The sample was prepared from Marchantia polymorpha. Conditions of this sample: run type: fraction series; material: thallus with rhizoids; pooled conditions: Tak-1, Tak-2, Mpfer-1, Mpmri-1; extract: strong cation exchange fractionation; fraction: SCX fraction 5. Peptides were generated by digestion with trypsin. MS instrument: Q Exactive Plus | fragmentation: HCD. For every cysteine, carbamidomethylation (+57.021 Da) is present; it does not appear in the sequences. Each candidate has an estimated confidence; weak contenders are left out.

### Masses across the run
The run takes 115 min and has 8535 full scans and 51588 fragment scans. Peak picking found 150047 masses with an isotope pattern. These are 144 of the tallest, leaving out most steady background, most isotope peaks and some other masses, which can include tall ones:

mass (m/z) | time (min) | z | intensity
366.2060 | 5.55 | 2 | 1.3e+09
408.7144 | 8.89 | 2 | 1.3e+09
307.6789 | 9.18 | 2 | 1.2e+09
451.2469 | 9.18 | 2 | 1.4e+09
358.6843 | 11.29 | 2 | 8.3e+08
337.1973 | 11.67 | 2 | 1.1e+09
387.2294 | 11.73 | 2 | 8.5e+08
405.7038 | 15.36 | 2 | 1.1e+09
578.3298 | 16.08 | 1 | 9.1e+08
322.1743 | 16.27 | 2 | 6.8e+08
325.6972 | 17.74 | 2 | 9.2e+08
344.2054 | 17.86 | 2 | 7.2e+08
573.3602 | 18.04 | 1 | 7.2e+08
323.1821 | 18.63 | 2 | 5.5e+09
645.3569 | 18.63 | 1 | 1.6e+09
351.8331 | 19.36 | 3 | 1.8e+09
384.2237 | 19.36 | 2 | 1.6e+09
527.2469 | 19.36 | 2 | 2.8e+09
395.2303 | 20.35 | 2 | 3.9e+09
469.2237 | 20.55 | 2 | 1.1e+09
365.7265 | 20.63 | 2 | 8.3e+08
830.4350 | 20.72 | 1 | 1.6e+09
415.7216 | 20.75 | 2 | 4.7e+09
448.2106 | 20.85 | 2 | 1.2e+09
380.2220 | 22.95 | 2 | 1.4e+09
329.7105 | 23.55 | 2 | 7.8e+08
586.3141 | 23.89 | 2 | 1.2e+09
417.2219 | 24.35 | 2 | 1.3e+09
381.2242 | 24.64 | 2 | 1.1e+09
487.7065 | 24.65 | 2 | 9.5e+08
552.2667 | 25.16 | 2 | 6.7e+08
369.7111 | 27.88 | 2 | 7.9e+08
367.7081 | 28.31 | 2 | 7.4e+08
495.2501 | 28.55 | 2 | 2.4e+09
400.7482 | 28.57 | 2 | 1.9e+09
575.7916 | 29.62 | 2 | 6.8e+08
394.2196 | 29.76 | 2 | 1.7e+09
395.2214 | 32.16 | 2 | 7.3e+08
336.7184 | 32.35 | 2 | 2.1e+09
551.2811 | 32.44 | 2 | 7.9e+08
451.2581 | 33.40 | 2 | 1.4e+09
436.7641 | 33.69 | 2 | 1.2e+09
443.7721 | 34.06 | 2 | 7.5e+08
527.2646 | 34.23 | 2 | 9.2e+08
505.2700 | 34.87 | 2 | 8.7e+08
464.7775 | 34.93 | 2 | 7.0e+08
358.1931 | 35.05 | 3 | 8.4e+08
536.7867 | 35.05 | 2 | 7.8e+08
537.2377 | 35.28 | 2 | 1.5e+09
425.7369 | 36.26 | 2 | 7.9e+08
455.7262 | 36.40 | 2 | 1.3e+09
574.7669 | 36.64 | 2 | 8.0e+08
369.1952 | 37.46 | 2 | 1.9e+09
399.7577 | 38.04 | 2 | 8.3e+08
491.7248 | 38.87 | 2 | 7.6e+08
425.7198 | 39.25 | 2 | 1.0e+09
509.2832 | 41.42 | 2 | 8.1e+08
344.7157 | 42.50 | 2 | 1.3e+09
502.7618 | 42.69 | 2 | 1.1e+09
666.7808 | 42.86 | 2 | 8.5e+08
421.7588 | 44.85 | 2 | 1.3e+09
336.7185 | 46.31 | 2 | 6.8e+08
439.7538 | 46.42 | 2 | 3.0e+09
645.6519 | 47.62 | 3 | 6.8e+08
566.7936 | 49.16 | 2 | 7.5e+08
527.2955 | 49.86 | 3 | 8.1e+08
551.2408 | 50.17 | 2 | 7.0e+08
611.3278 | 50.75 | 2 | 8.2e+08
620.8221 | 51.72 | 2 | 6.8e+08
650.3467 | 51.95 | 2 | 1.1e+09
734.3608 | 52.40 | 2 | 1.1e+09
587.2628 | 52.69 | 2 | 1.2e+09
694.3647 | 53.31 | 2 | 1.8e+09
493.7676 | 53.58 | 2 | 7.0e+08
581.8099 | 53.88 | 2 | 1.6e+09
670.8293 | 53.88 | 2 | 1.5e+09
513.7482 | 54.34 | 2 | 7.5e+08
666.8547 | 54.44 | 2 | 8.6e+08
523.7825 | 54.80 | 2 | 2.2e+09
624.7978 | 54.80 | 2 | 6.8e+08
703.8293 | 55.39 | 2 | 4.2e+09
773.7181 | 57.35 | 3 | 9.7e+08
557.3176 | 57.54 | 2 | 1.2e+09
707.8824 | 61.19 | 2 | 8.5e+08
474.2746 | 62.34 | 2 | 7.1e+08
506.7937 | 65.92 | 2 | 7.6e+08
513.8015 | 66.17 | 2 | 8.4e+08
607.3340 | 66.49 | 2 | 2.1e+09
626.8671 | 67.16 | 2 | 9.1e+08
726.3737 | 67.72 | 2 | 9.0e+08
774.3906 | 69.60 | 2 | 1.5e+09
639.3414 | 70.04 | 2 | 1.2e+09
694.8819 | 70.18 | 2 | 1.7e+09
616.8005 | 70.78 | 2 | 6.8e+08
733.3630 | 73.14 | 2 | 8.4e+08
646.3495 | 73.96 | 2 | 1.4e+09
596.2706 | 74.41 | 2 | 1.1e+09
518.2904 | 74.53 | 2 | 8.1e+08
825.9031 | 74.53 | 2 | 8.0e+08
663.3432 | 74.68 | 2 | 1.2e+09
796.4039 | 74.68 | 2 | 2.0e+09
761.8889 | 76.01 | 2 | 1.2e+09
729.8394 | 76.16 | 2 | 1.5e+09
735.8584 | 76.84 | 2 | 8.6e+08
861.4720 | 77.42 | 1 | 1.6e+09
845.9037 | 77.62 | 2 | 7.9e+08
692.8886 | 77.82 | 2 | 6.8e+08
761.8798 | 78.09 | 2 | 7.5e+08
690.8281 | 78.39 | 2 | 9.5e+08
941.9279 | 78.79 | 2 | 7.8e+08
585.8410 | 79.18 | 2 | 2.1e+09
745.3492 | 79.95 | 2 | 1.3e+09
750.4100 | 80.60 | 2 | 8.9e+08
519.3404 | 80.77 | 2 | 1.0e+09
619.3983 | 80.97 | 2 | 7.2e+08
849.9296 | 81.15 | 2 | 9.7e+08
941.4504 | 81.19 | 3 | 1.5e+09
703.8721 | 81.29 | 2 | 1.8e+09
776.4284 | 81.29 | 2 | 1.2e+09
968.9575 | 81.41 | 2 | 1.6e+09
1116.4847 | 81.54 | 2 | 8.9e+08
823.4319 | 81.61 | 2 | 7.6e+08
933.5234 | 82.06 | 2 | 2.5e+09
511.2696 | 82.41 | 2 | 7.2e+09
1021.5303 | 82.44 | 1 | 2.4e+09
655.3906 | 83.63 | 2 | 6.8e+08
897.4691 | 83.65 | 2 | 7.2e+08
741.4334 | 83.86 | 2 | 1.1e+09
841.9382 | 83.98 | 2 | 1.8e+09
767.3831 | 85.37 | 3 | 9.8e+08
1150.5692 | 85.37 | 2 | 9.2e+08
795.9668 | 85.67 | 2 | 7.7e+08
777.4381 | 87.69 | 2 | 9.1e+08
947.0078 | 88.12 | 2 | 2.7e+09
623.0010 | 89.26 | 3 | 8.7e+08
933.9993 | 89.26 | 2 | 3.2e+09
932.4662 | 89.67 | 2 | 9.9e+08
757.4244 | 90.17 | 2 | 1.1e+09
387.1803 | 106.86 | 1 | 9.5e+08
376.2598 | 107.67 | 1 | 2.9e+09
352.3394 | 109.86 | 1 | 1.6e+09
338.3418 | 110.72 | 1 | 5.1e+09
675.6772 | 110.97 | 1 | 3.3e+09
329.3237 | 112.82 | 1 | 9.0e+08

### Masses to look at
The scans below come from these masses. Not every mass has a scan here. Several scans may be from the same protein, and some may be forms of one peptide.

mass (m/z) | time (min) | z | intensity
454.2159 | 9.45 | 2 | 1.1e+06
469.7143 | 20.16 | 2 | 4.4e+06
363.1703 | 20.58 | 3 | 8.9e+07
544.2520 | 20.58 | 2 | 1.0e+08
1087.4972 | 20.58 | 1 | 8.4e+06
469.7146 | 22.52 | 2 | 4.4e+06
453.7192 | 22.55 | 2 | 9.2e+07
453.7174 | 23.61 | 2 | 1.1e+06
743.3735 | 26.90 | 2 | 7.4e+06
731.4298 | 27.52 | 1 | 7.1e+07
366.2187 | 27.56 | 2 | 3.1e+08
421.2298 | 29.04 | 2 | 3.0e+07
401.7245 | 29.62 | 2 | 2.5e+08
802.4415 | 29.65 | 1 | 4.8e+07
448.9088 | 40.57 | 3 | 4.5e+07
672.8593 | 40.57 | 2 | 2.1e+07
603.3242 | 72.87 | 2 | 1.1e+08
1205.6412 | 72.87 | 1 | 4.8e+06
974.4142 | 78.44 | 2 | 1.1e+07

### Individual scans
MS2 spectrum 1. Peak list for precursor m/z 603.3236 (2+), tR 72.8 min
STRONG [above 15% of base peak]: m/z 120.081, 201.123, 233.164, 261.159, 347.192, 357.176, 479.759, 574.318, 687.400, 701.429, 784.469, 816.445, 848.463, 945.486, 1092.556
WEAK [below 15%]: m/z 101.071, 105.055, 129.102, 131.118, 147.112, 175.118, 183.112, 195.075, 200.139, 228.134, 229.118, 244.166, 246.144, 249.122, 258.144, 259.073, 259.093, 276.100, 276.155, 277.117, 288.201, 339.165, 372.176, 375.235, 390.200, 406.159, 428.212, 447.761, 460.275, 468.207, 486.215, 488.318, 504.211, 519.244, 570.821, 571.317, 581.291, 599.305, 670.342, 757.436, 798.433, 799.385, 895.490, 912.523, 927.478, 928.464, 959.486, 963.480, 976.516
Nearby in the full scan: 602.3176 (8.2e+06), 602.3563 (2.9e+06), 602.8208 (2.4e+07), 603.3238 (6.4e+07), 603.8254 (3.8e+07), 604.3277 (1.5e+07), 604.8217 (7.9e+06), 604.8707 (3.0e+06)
Fragment annotation:
  120.08 imm(F)
  129.10 y1-H2O+
  147.11 y1+
  200.14 int IN-CO
  228.13 int IN
  233.16 a2+
  249.12 int FE-CO
  258.14 y2-H2O+
  259.09 int EE
  261.16 b2+
  276.16 y2+
  277.12 int FE
  339.17 int EIN-H2O
  347.19 y3+
  357.18 int EIN
  372.18 int EEI
  390.20 b3+
  406.16 int FEE
  428.21 int NIAE
  460.28 y4+
  486.22 int EEIN
  519.24 b4+
  574.32 y5+
  687.40 y6+
  798.43 y7-H2O+
  816.45 y7+
  927.48 y8-H2O+
  928.46 y8-NH3+
  945.49 y8+
  1092.56 y9+
Candidate sequences:
1. IFEEINIAEK, almost certain, 99%
From: Photosystem II Psb27 protein (AXG93_4193s1040, A0A176W3U1)

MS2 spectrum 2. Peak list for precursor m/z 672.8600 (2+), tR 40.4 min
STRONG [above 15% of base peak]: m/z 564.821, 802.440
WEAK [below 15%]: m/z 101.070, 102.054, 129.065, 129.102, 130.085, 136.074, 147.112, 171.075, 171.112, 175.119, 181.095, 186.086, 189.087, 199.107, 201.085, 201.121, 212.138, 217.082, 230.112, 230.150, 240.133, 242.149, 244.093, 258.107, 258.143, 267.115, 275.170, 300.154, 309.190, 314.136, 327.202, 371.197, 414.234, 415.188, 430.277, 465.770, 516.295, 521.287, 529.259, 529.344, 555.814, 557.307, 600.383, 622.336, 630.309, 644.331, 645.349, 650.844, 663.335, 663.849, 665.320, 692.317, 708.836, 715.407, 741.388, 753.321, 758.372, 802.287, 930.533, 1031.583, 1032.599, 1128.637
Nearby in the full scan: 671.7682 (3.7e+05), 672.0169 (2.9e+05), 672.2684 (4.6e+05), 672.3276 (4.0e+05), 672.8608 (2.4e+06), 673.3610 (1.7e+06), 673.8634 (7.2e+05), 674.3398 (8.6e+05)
Fragment annotation:
  171.11 int AV
  175.12 y1+
  181.10 int PT-H2O
  189.09 a2+
  199.11 int PT
  212.14 int TK-H2O
  217.08 b2+
  230.15 int TK
  242.15 int AVA
  309.19 int PTK-H2O
  314.14 b3+
  327.20 int PTK
  414.23 int PTKS
  430.28 y4+
  465.77 y9++
  516.30 y10++
  529.26 b11++
  529.34 y5+
  555.81 y11-H2O++
  564.82 y11++
  600.38 y6+
  622.34 y12++
  630.31 b6+
  663.85 parent-H2O++
  715.41 y7+
  802.44 y8+
  930.53 y9+
  1031.58 y10+
  1128.64 y11+
Candidate sequences:
1. TDPTKSDAVAALR, almost certain, 99%
From: Photosystem II Psb27 protein (AXG93_4193s1040, A0A176W3U1)

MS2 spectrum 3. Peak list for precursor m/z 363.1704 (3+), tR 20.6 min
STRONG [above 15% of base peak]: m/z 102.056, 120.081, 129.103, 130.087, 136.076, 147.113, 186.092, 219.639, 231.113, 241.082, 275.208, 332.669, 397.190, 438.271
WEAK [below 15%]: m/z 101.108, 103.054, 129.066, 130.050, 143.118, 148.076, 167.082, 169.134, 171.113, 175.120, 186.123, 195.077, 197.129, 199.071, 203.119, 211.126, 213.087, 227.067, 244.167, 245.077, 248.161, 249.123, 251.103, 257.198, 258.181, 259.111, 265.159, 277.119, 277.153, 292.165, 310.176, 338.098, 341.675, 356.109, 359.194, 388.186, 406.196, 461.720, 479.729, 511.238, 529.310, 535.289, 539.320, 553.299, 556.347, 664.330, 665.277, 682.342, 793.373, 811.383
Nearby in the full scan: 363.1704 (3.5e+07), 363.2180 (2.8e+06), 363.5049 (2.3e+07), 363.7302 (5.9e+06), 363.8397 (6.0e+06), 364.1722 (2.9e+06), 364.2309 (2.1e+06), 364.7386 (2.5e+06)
Fragment annotation:
  101.11 imm(K)
  102.06 a1+
  120.08 imm(F)
  129.10 y1-H2O+
  130.09 y1-NH3+
  136.08 imm(Y)
  147.11 y1+
  211.13 y3-NH3++
  219.64 y3++
  227.07 int ED-H2O
  245.08 int ED
  249.12 a2+
  257.20 y2-H2O+
  258.18 y2-NH3+
  259.11 b2-H2O+
  275.21 y2+
  277.12 b2+
  277.15 y4++
  292.17 int YK
  332.67 y5-H2O++
  341.68 y5++
  397.19 y6-H2O++
  406.20 y6++
  438.27 y3+
  479.73 y7++
  535.29 y4-H2O+
  553.30 y4+
  664.33 y5-H2O+
  682.34 y5+
  793.37 y6-H2O+
  811.38 y6+
Candidate sequences:
1. EFEEDYKK, almost certain, 99%
From: Photosystem II Psb27 protein (AXG93_4193s1040, A0A176W3U1)

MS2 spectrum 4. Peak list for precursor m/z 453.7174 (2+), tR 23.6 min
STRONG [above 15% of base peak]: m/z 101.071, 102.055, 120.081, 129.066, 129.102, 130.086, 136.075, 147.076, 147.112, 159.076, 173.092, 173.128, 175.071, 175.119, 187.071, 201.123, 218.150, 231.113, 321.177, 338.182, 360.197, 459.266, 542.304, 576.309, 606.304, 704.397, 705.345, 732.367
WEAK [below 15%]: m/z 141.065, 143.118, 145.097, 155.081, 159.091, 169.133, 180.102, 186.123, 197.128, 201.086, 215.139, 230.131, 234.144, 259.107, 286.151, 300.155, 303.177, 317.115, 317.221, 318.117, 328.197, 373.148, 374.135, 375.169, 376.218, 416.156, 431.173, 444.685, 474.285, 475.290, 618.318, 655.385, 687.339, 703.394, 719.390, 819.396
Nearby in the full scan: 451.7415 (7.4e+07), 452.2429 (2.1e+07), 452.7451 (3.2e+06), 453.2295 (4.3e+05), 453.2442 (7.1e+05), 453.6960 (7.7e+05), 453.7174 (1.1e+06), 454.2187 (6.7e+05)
Fragment annotation:
  129.10 y1-H2O+
  130.09 y1-NH3+
  147.08 a2+
  147.11 y1+
  159.09 imm(W)
  175.07 b2+
  201.12 y2-NH3+
  218.15 y2+
  317.22 y3+
  618.32 y5+
  732.37 y6+
  819.40 y7+
Candidate sequences:
1. SSNDWVAK, almost certain, 99%
From: Photosystem II Psb27 protein (AXG93_4193s1040, A0A176W3U1)

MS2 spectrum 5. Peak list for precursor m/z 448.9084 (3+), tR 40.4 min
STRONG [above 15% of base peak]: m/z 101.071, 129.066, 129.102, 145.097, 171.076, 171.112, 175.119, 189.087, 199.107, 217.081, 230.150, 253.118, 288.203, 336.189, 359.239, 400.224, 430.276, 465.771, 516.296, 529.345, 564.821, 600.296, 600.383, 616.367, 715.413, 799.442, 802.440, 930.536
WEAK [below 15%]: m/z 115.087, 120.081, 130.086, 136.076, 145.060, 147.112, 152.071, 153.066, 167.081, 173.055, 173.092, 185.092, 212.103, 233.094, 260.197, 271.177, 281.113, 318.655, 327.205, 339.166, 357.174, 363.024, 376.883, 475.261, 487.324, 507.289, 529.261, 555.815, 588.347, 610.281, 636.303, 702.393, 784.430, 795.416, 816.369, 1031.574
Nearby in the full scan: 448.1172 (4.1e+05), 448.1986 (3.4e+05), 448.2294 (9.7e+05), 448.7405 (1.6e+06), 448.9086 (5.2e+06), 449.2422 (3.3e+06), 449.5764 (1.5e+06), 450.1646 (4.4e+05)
Same neutral mass as scan 2, at another charge and at about the same time. Shared peaks include scan 2's y6+, y7+, y8+, y9+, y9++, y10+, y10++ and y11++.
Fragment annotation:
  171.11 int AV
  175.12 y1+
  189.09 a2+
  199.11 int PT
  217.08 b2+
  230.15 int TK
  271.18 y2-NH3+
  288.20 y2+
  327.21 int PTK
  357.17 int DAVA
  359.24 y3+
  376.88 y11+++
  430.28 y4+
  465.77 y9++
  507.29 y10-H2O++
  516.30 y10++
  529.26 b11++
  529.35 y5+
  555.82 y11-H2O++
  564.82 y11++
  600.30 int PTKSDA
  600.38 y6+
  715.41 y7+
  784.43 y8-H2O+
  802.44 y8+
  816.37 b8+
  930.54 y9+
  1031.57 y10+
Candidate sequences:
1. TDPTKSDAVAALR, almost certain, 99%
From: Photosystem II Psb27 protein (AXG93_4193s1040, A0A176W3U1)

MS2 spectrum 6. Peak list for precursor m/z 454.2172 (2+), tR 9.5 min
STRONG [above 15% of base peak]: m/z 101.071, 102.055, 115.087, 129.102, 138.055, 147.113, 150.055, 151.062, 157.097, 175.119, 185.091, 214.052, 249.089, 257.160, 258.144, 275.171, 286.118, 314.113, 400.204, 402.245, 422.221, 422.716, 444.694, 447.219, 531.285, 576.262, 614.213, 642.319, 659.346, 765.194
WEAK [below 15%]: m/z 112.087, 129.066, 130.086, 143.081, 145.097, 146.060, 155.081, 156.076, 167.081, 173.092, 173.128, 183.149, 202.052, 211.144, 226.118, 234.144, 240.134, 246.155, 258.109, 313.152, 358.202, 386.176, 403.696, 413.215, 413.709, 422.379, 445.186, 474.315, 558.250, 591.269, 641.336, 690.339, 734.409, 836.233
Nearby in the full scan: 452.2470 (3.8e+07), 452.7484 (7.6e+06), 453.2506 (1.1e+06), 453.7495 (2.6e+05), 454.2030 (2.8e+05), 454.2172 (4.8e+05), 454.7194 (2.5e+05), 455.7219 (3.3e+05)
Fragment annotation:
  101.07 imm(Q)
  102.06 imm(E)
  112.09 imm(R-NH3)
  175.12 y1+
  185.09 b2-CH4SO+
  249.09 b2+
  313.15 b3-CH4SO+
  402.25 y4+
  403.70 y7++
  422.22 parent-CH4SO++
  531.29 y5+
  641.34 y6-H2O+
  642.32 y6-NH3+
  659.35 y6+
Candidate sequences:
1. TM(+15.99)QEGGLR, highly likely, 85%
2. none of these, less likely, 15%
From: peptidylprolyl isomerase (AXG93_4448s1160, A0A176VEE1)

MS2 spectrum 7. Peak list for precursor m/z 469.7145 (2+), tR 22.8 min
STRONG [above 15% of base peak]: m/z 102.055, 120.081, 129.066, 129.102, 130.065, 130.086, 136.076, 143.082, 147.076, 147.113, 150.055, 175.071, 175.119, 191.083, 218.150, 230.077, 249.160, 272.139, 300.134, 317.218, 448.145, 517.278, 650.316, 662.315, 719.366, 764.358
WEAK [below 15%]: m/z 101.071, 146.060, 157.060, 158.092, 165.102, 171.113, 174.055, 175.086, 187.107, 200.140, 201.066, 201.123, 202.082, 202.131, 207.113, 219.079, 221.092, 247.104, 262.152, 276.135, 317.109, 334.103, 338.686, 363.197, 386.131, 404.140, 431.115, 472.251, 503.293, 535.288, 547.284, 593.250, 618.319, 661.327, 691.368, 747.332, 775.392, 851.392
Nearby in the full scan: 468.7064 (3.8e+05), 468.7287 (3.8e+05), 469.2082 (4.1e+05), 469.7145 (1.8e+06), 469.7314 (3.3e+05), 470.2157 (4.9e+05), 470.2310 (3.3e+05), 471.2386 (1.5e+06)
Relative to scan 4, the neutral mass is about 31.99 Da heavier. The peaks in common include that scan's b2+, y1+, y2+ and y3+. Shifted by that mass: that scan's y5+ to 650.32, y6+ to 764.36, y7+ to 851.39.
Fragment annotation:
  129.10 y1-H2O+
  130.09 y1-NH3+
  147.08 a2+
  147.11 y1+
  157.06 b2-H2O+
  175.07 b2+
  200.14 y2-H2O+
  201.12 y2-NH3+
  218.15 y2+
  317.11 int SND
  317.22 y3+
  386.13 b4-H2O+
  404.14 b4+
  448.15 int NDW(+31.99)
  517.28 y4-H2O+
  535.29 y4+
  650.32 y5+
  747.33 y6-NH3+
  764.36 y6+
  851.39 y7+
Candidate sequences:
1. SSNDW(+31.99)VAK, highly likely, 90%
From: Photosystem II Psb27 protein (AXG93_4193s1040, A0A176W3U1)

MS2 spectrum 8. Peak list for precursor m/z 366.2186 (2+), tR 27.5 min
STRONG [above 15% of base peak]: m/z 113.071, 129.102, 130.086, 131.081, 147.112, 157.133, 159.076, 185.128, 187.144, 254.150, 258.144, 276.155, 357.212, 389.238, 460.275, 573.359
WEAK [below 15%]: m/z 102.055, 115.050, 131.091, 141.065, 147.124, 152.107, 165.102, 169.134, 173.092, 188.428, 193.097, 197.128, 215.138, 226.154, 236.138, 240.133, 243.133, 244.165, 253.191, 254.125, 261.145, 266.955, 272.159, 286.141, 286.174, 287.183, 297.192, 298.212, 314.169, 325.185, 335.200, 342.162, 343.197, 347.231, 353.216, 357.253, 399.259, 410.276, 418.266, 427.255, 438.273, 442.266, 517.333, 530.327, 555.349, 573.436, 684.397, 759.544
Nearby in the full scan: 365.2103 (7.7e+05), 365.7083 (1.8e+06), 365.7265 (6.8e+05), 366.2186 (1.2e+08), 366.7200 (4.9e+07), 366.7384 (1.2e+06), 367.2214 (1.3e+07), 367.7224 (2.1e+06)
Fragment annotation:
  102.06 imm(E)
  129.10 y1-H2O+
  130.09 y1-NH3+
  131.08 a2+
  131.09 y1-NH3+ iso1
  141.07 b2-H2O+
  147.11 y1+
  157.13 int LA-CO
  159.08 b2+
  185.13 int LA
  187.14 int TL-CO
  197.13 int TL-H2O
  215.14 int TL
  243.13 int LE
  244.17 a3+
  254.15 b3-H2O+
  258.14 y2-H2O+
  272.16 b3+
  276.16 y2+
  286.17 int TLA
  287.18 y5++
  298.21 int LAL
  314.17 int ALE
  325.19 b4-H2O+
  343.20 b4+
  357.21 parent-H2O++
  389.24 y3+
  399.26 int TLAL
  427.26 int LALE
  438.27 b5-H2O+
  442.27 y4-H2O+
  460.28 y4+
  555.35 y5-H2O+
  573.36 y5+
Candidate sequences:
1. GTLALEK, almost certain, 99%
From: Photosystem II Psb27 protein (AXG93_4193s1040, A0A176W3U1)

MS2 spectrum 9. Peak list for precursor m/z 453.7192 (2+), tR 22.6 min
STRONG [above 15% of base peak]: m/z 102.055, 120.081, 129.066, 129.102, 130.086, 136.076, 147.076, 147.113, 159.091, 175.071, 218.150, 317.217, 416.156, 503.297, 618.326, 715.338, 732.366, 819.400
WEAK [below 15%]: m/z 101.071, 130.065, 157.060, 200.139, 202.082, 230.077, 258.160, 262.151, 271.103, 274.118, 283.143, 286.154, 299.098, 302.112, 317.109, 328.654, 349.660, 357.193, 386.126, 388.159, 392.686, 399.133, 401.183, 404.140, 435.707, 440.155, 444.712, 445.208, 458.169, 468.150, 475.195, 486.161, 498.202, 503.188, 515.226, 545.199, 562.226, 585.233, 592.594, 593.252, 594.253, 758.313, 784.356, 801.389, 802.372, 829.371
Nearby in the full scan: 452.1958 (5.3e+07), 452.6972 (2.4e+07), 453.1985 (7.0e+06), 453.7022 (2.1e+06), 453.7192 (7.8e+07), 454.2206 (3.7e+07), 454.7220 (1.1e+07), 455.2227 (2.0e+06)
Same precursor as scan 4. The peaks in common include scan 4's b2+, y1+, y2+, y3+, y5+, y6+ and y7+.
Fragment annotation:
  129.10 y1-H2O+
  130.09 y1-NH3+
  147.08 a2+
  147.11 y1+
  157.06 b2-H2O+
  159.09 imm(W)
  175.07 b2+
  200.14 y2-H2O+
  202.08 int SN
  218.15 y2+
  230.08 int ND
  258.16 int WV-CO
  271.10 b3-H2O+
  274.12 int DW-CO
  286.15 int WV
  299.10 int SND-H2O
  302.11 int DW
  317.11 int SND
  317.22 y3+
  357.19 int WVA
  386.13 b4-H2O+
  401.18 int DWV
  404.14 b4+
  416.16 int NDW
  444.71 parent-H2O++
  445.21 parent-NH3++
  503.19 int SNDW
  503.30 y4+
  515.23 int NDWV
  618.33 y5+
  715.34 y6-NH3+
  732.37 y6+
  801.39 y7-H2O+
  802.37 y7-NH3+
  819.40 y7+
Candidate sequences:
1. SSNDWVAK, almost certain, 99%
From: Photosystem II Psb27 protein (AXG93_4193s1040, A0A176W3U1)

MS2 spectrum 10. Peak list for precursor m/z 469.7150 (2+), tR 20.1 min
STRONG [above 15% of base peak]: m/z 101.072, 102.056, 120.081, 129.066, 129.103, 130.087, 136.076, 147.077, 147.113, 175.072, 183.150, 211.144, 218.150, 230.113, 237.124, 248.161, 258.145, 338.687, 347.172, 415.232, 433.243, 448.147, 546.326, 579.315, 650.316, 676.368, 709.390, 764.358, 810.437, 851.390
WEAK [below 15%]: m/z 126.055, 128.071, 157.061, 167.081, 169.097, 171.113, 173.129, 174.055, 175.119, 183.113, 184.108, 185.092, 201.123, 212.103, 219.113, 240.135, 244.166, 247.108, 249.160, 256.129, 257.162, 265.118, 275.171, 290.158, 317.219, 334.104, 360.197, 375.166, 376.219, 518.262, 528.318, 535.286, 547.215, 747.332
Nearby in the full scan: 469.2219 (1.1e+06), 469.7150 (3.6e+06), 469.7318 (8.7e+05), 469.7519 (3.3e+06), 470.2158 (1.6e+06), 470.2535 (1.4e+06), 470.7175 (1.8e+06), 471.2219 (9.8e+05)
The same precursor as scan 7, but 3 min earlier. Recurring here: that scan's b2+, y1+, y2+, y3+, y4+, y5+, y6+ and y7+.
Fragment annotation:
  129.10 y1-H2O+
  130.09 y1-NH3+
  147.08 a2+
  147.11 y1+
  157.06 b2-H2O+
  175.07 b2+
  201.12 y2-NH3+
  218.15 y2+
  317.22 y3+
  448.15 int NDW(+31.99)
  518.26 y4-NH3+
  535.29 y4+
  547.22 int NDW(+31.99)V
  650.32 y5+
  747.33 y6-NH3+
  764.36 y6+
  851.39 y7+
Candidate sequences:
1. SSNDW(+31.99)VAK, highly likely, 90%
From: Photosystem II Psb27 protein (AXG93_4193s1040, A0A176W3U1)

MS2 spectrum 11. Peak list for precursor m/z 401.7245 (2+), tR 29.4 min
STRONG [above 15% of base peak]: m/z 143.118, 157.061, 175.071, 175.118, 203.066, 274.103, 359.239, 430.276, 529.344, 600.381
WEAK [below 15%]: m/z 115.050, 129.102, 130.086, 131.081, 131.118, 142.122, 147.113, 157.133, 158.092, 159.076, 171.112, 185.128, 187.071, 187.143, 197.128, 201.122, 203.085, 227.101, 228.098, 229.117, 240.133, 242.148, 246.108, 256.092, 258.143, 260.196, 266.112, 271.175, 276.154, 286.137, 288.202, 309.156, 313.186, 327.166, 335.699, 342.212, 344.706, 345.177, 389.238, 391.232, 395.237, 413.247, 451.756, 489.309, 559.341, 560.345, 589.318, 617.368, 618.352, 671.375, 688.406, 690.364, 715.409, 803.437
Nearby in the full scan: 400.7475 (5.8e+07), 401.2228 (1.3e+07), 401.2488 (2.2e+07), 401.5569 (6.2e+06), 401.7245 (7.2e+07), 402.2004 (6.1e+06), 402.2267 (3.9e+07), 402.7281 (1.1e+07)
Relative to scan 5, this peptide measures about 542.27 Da lighter. Recurring here: that scan's y1+, y2+, y3+, y4+, y5+, y6+ and y7+. Shifted by that mass: that scan's b8+ to 274.10 (b3+ here).
Fragment annotation:
  143.12 int AV-CO
  157.13 int AL-CO
  158.09 y1-NH3+
  159.08 int DA-CO
  171.11 int AV
  175.07 a2+
  175.12 y1+
  185.13 int AL
  187.07 int DA
  203.07 b2+
  242.15 int AVA
  246.11 a3+
  256.09 b3-H2O+
  271.18 y2-NH3+
  274.10 b3+
  286.14 int DAV
  288.20 y2+
  313.19 int AVAA
  342.21 y3-NH3+
  359.24 y3+
  413.25 y4-NH3+
  430.28 y4+
  529.34 y5+
  600.38 y6+
  715.41 y7+
Candidate sequences:
1. SDAVAALR, almost certain, 99%
From: Photosystem II Psb27 protein (AXG93_4193s1040, A0A176W3U1)

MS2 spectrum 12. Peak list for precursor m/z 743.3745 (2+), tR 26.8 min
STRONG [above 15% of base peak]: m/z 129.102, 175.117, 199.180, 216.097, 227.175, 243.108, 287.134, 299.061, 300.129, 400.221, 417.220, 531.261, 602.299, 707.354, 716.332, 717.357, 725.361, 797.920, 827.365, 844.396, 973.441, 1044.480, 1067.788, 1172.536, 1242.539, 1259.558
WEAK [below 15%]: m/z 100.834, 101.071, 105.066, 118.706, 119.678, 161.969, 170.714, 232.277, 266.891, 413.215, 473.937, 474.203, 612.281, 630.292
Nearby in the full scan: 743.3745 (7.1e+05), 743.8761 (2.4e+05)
Fragment annotation:
  101.07 imm(Q)
  175.12 y1+
  199.18 a2+
  216.10 int SQ
  227.18 b2+
  243.11 int QN
  287.13 int SQA
  300.13 int NAN
  400.22 int LSQA
  417.22 y3+
  531.26 y4+
  602.30 y5+
  630.29 y11++
  716.33 y6+
  827.37 y7-NH3+
  844.40 y7+
  973.44 y8+
  1044.48 y9+
  1172.54 y10+
  1242.54 y11-NH3+
  1259.56 y11+
Candidate sequences:
1. ILSQAEQNANQNR, almost certain, 99%
From: Thiaminase-2/PQQC domain-containing protein (AXG93_3911s1280, A0A176W5G4)

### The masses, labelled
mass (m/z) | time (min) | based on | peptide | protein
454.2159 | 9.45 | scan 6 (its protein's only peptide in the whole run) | TM(+15.99)QEGGLR | peptidylprolyl isomerase (A0A176VEE1) (rests on one peptide)
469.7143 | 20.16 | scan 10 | SSNDW(+31.99)VAK | Photosystem II Psb27 protein (A0A176W3U1)
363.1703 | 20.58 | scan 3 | EFEEDYKK | Photosystem II Psb27 protein (A0A176W3U1)
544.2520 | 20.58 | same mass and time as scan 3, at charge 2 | EFEEDYKK | Photosystem II Psb27 protein (A0A176W3U1)
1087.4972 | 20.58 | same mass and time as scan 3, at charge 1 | EFEEDYKK | Photosystem II Psb27 protein (A0A176W3U1)
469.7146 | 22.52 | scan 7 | SSNDW(+31.99)VAK | Photosystem II Psb27 protein (A0A176W3U1)
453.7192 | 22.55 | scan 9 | SSNDWVAK | Photosystem II Psb27 protein (A0A176W3U1)
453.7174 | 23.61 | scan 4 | SSNDWVAK | Photosystem II Psb27 protein (A0A176W3U1)
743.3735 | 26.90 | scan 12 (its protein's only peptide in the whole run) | ILSQAEQNANQNR | Thiaminase-2/PQQC domain-containing protein (A0A176W5G4) (rests on one peptide)
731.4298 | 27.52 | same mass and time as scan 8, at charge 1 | GTLALEK | Photosystem II Psb27 protein (A0A176W3U1)
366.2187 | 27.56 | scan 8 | GTLALEK | Photosystem II Psb27 protein (A0A176W3U1)
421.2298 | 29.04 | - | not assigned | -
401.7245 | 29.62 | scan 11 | SDAVAALR | Photosystem II Psb27 protein (A0A176W3U1)
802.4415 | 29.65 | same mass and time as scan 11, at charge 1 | SDAVAALR | Photosystem II Psb27 protein (A0A176W3U1)
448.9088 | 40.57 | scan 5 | TDPTKSDAVAALR | Photosystem II Psb27 protein (A0A176W3U1)
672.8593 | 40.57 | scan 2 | TDPTKSDAVAALR | Photosystem II Psb27 protein (A0A176W3U1)
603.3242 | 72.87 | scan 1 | IFEEINIAEK | Photosystem II Psb27 protein (A0A176W3U1)
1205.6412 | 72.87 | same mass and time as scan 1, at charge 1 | IFEEINIAEK | Photosystem II Psb27 protein (A0A176W3U1)
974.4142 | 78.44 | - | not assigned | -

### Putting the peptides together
- Scans 1, 2, 3, 4, 5, 7, 8, 9, 10 and 11: 6 peptides of Photosystem II Psb27 protein (AXG93_4193s1040, A0A176W3U1). These scans cover residues 175-182, 193-212, 214-221 and 265-274 of its 296 residues.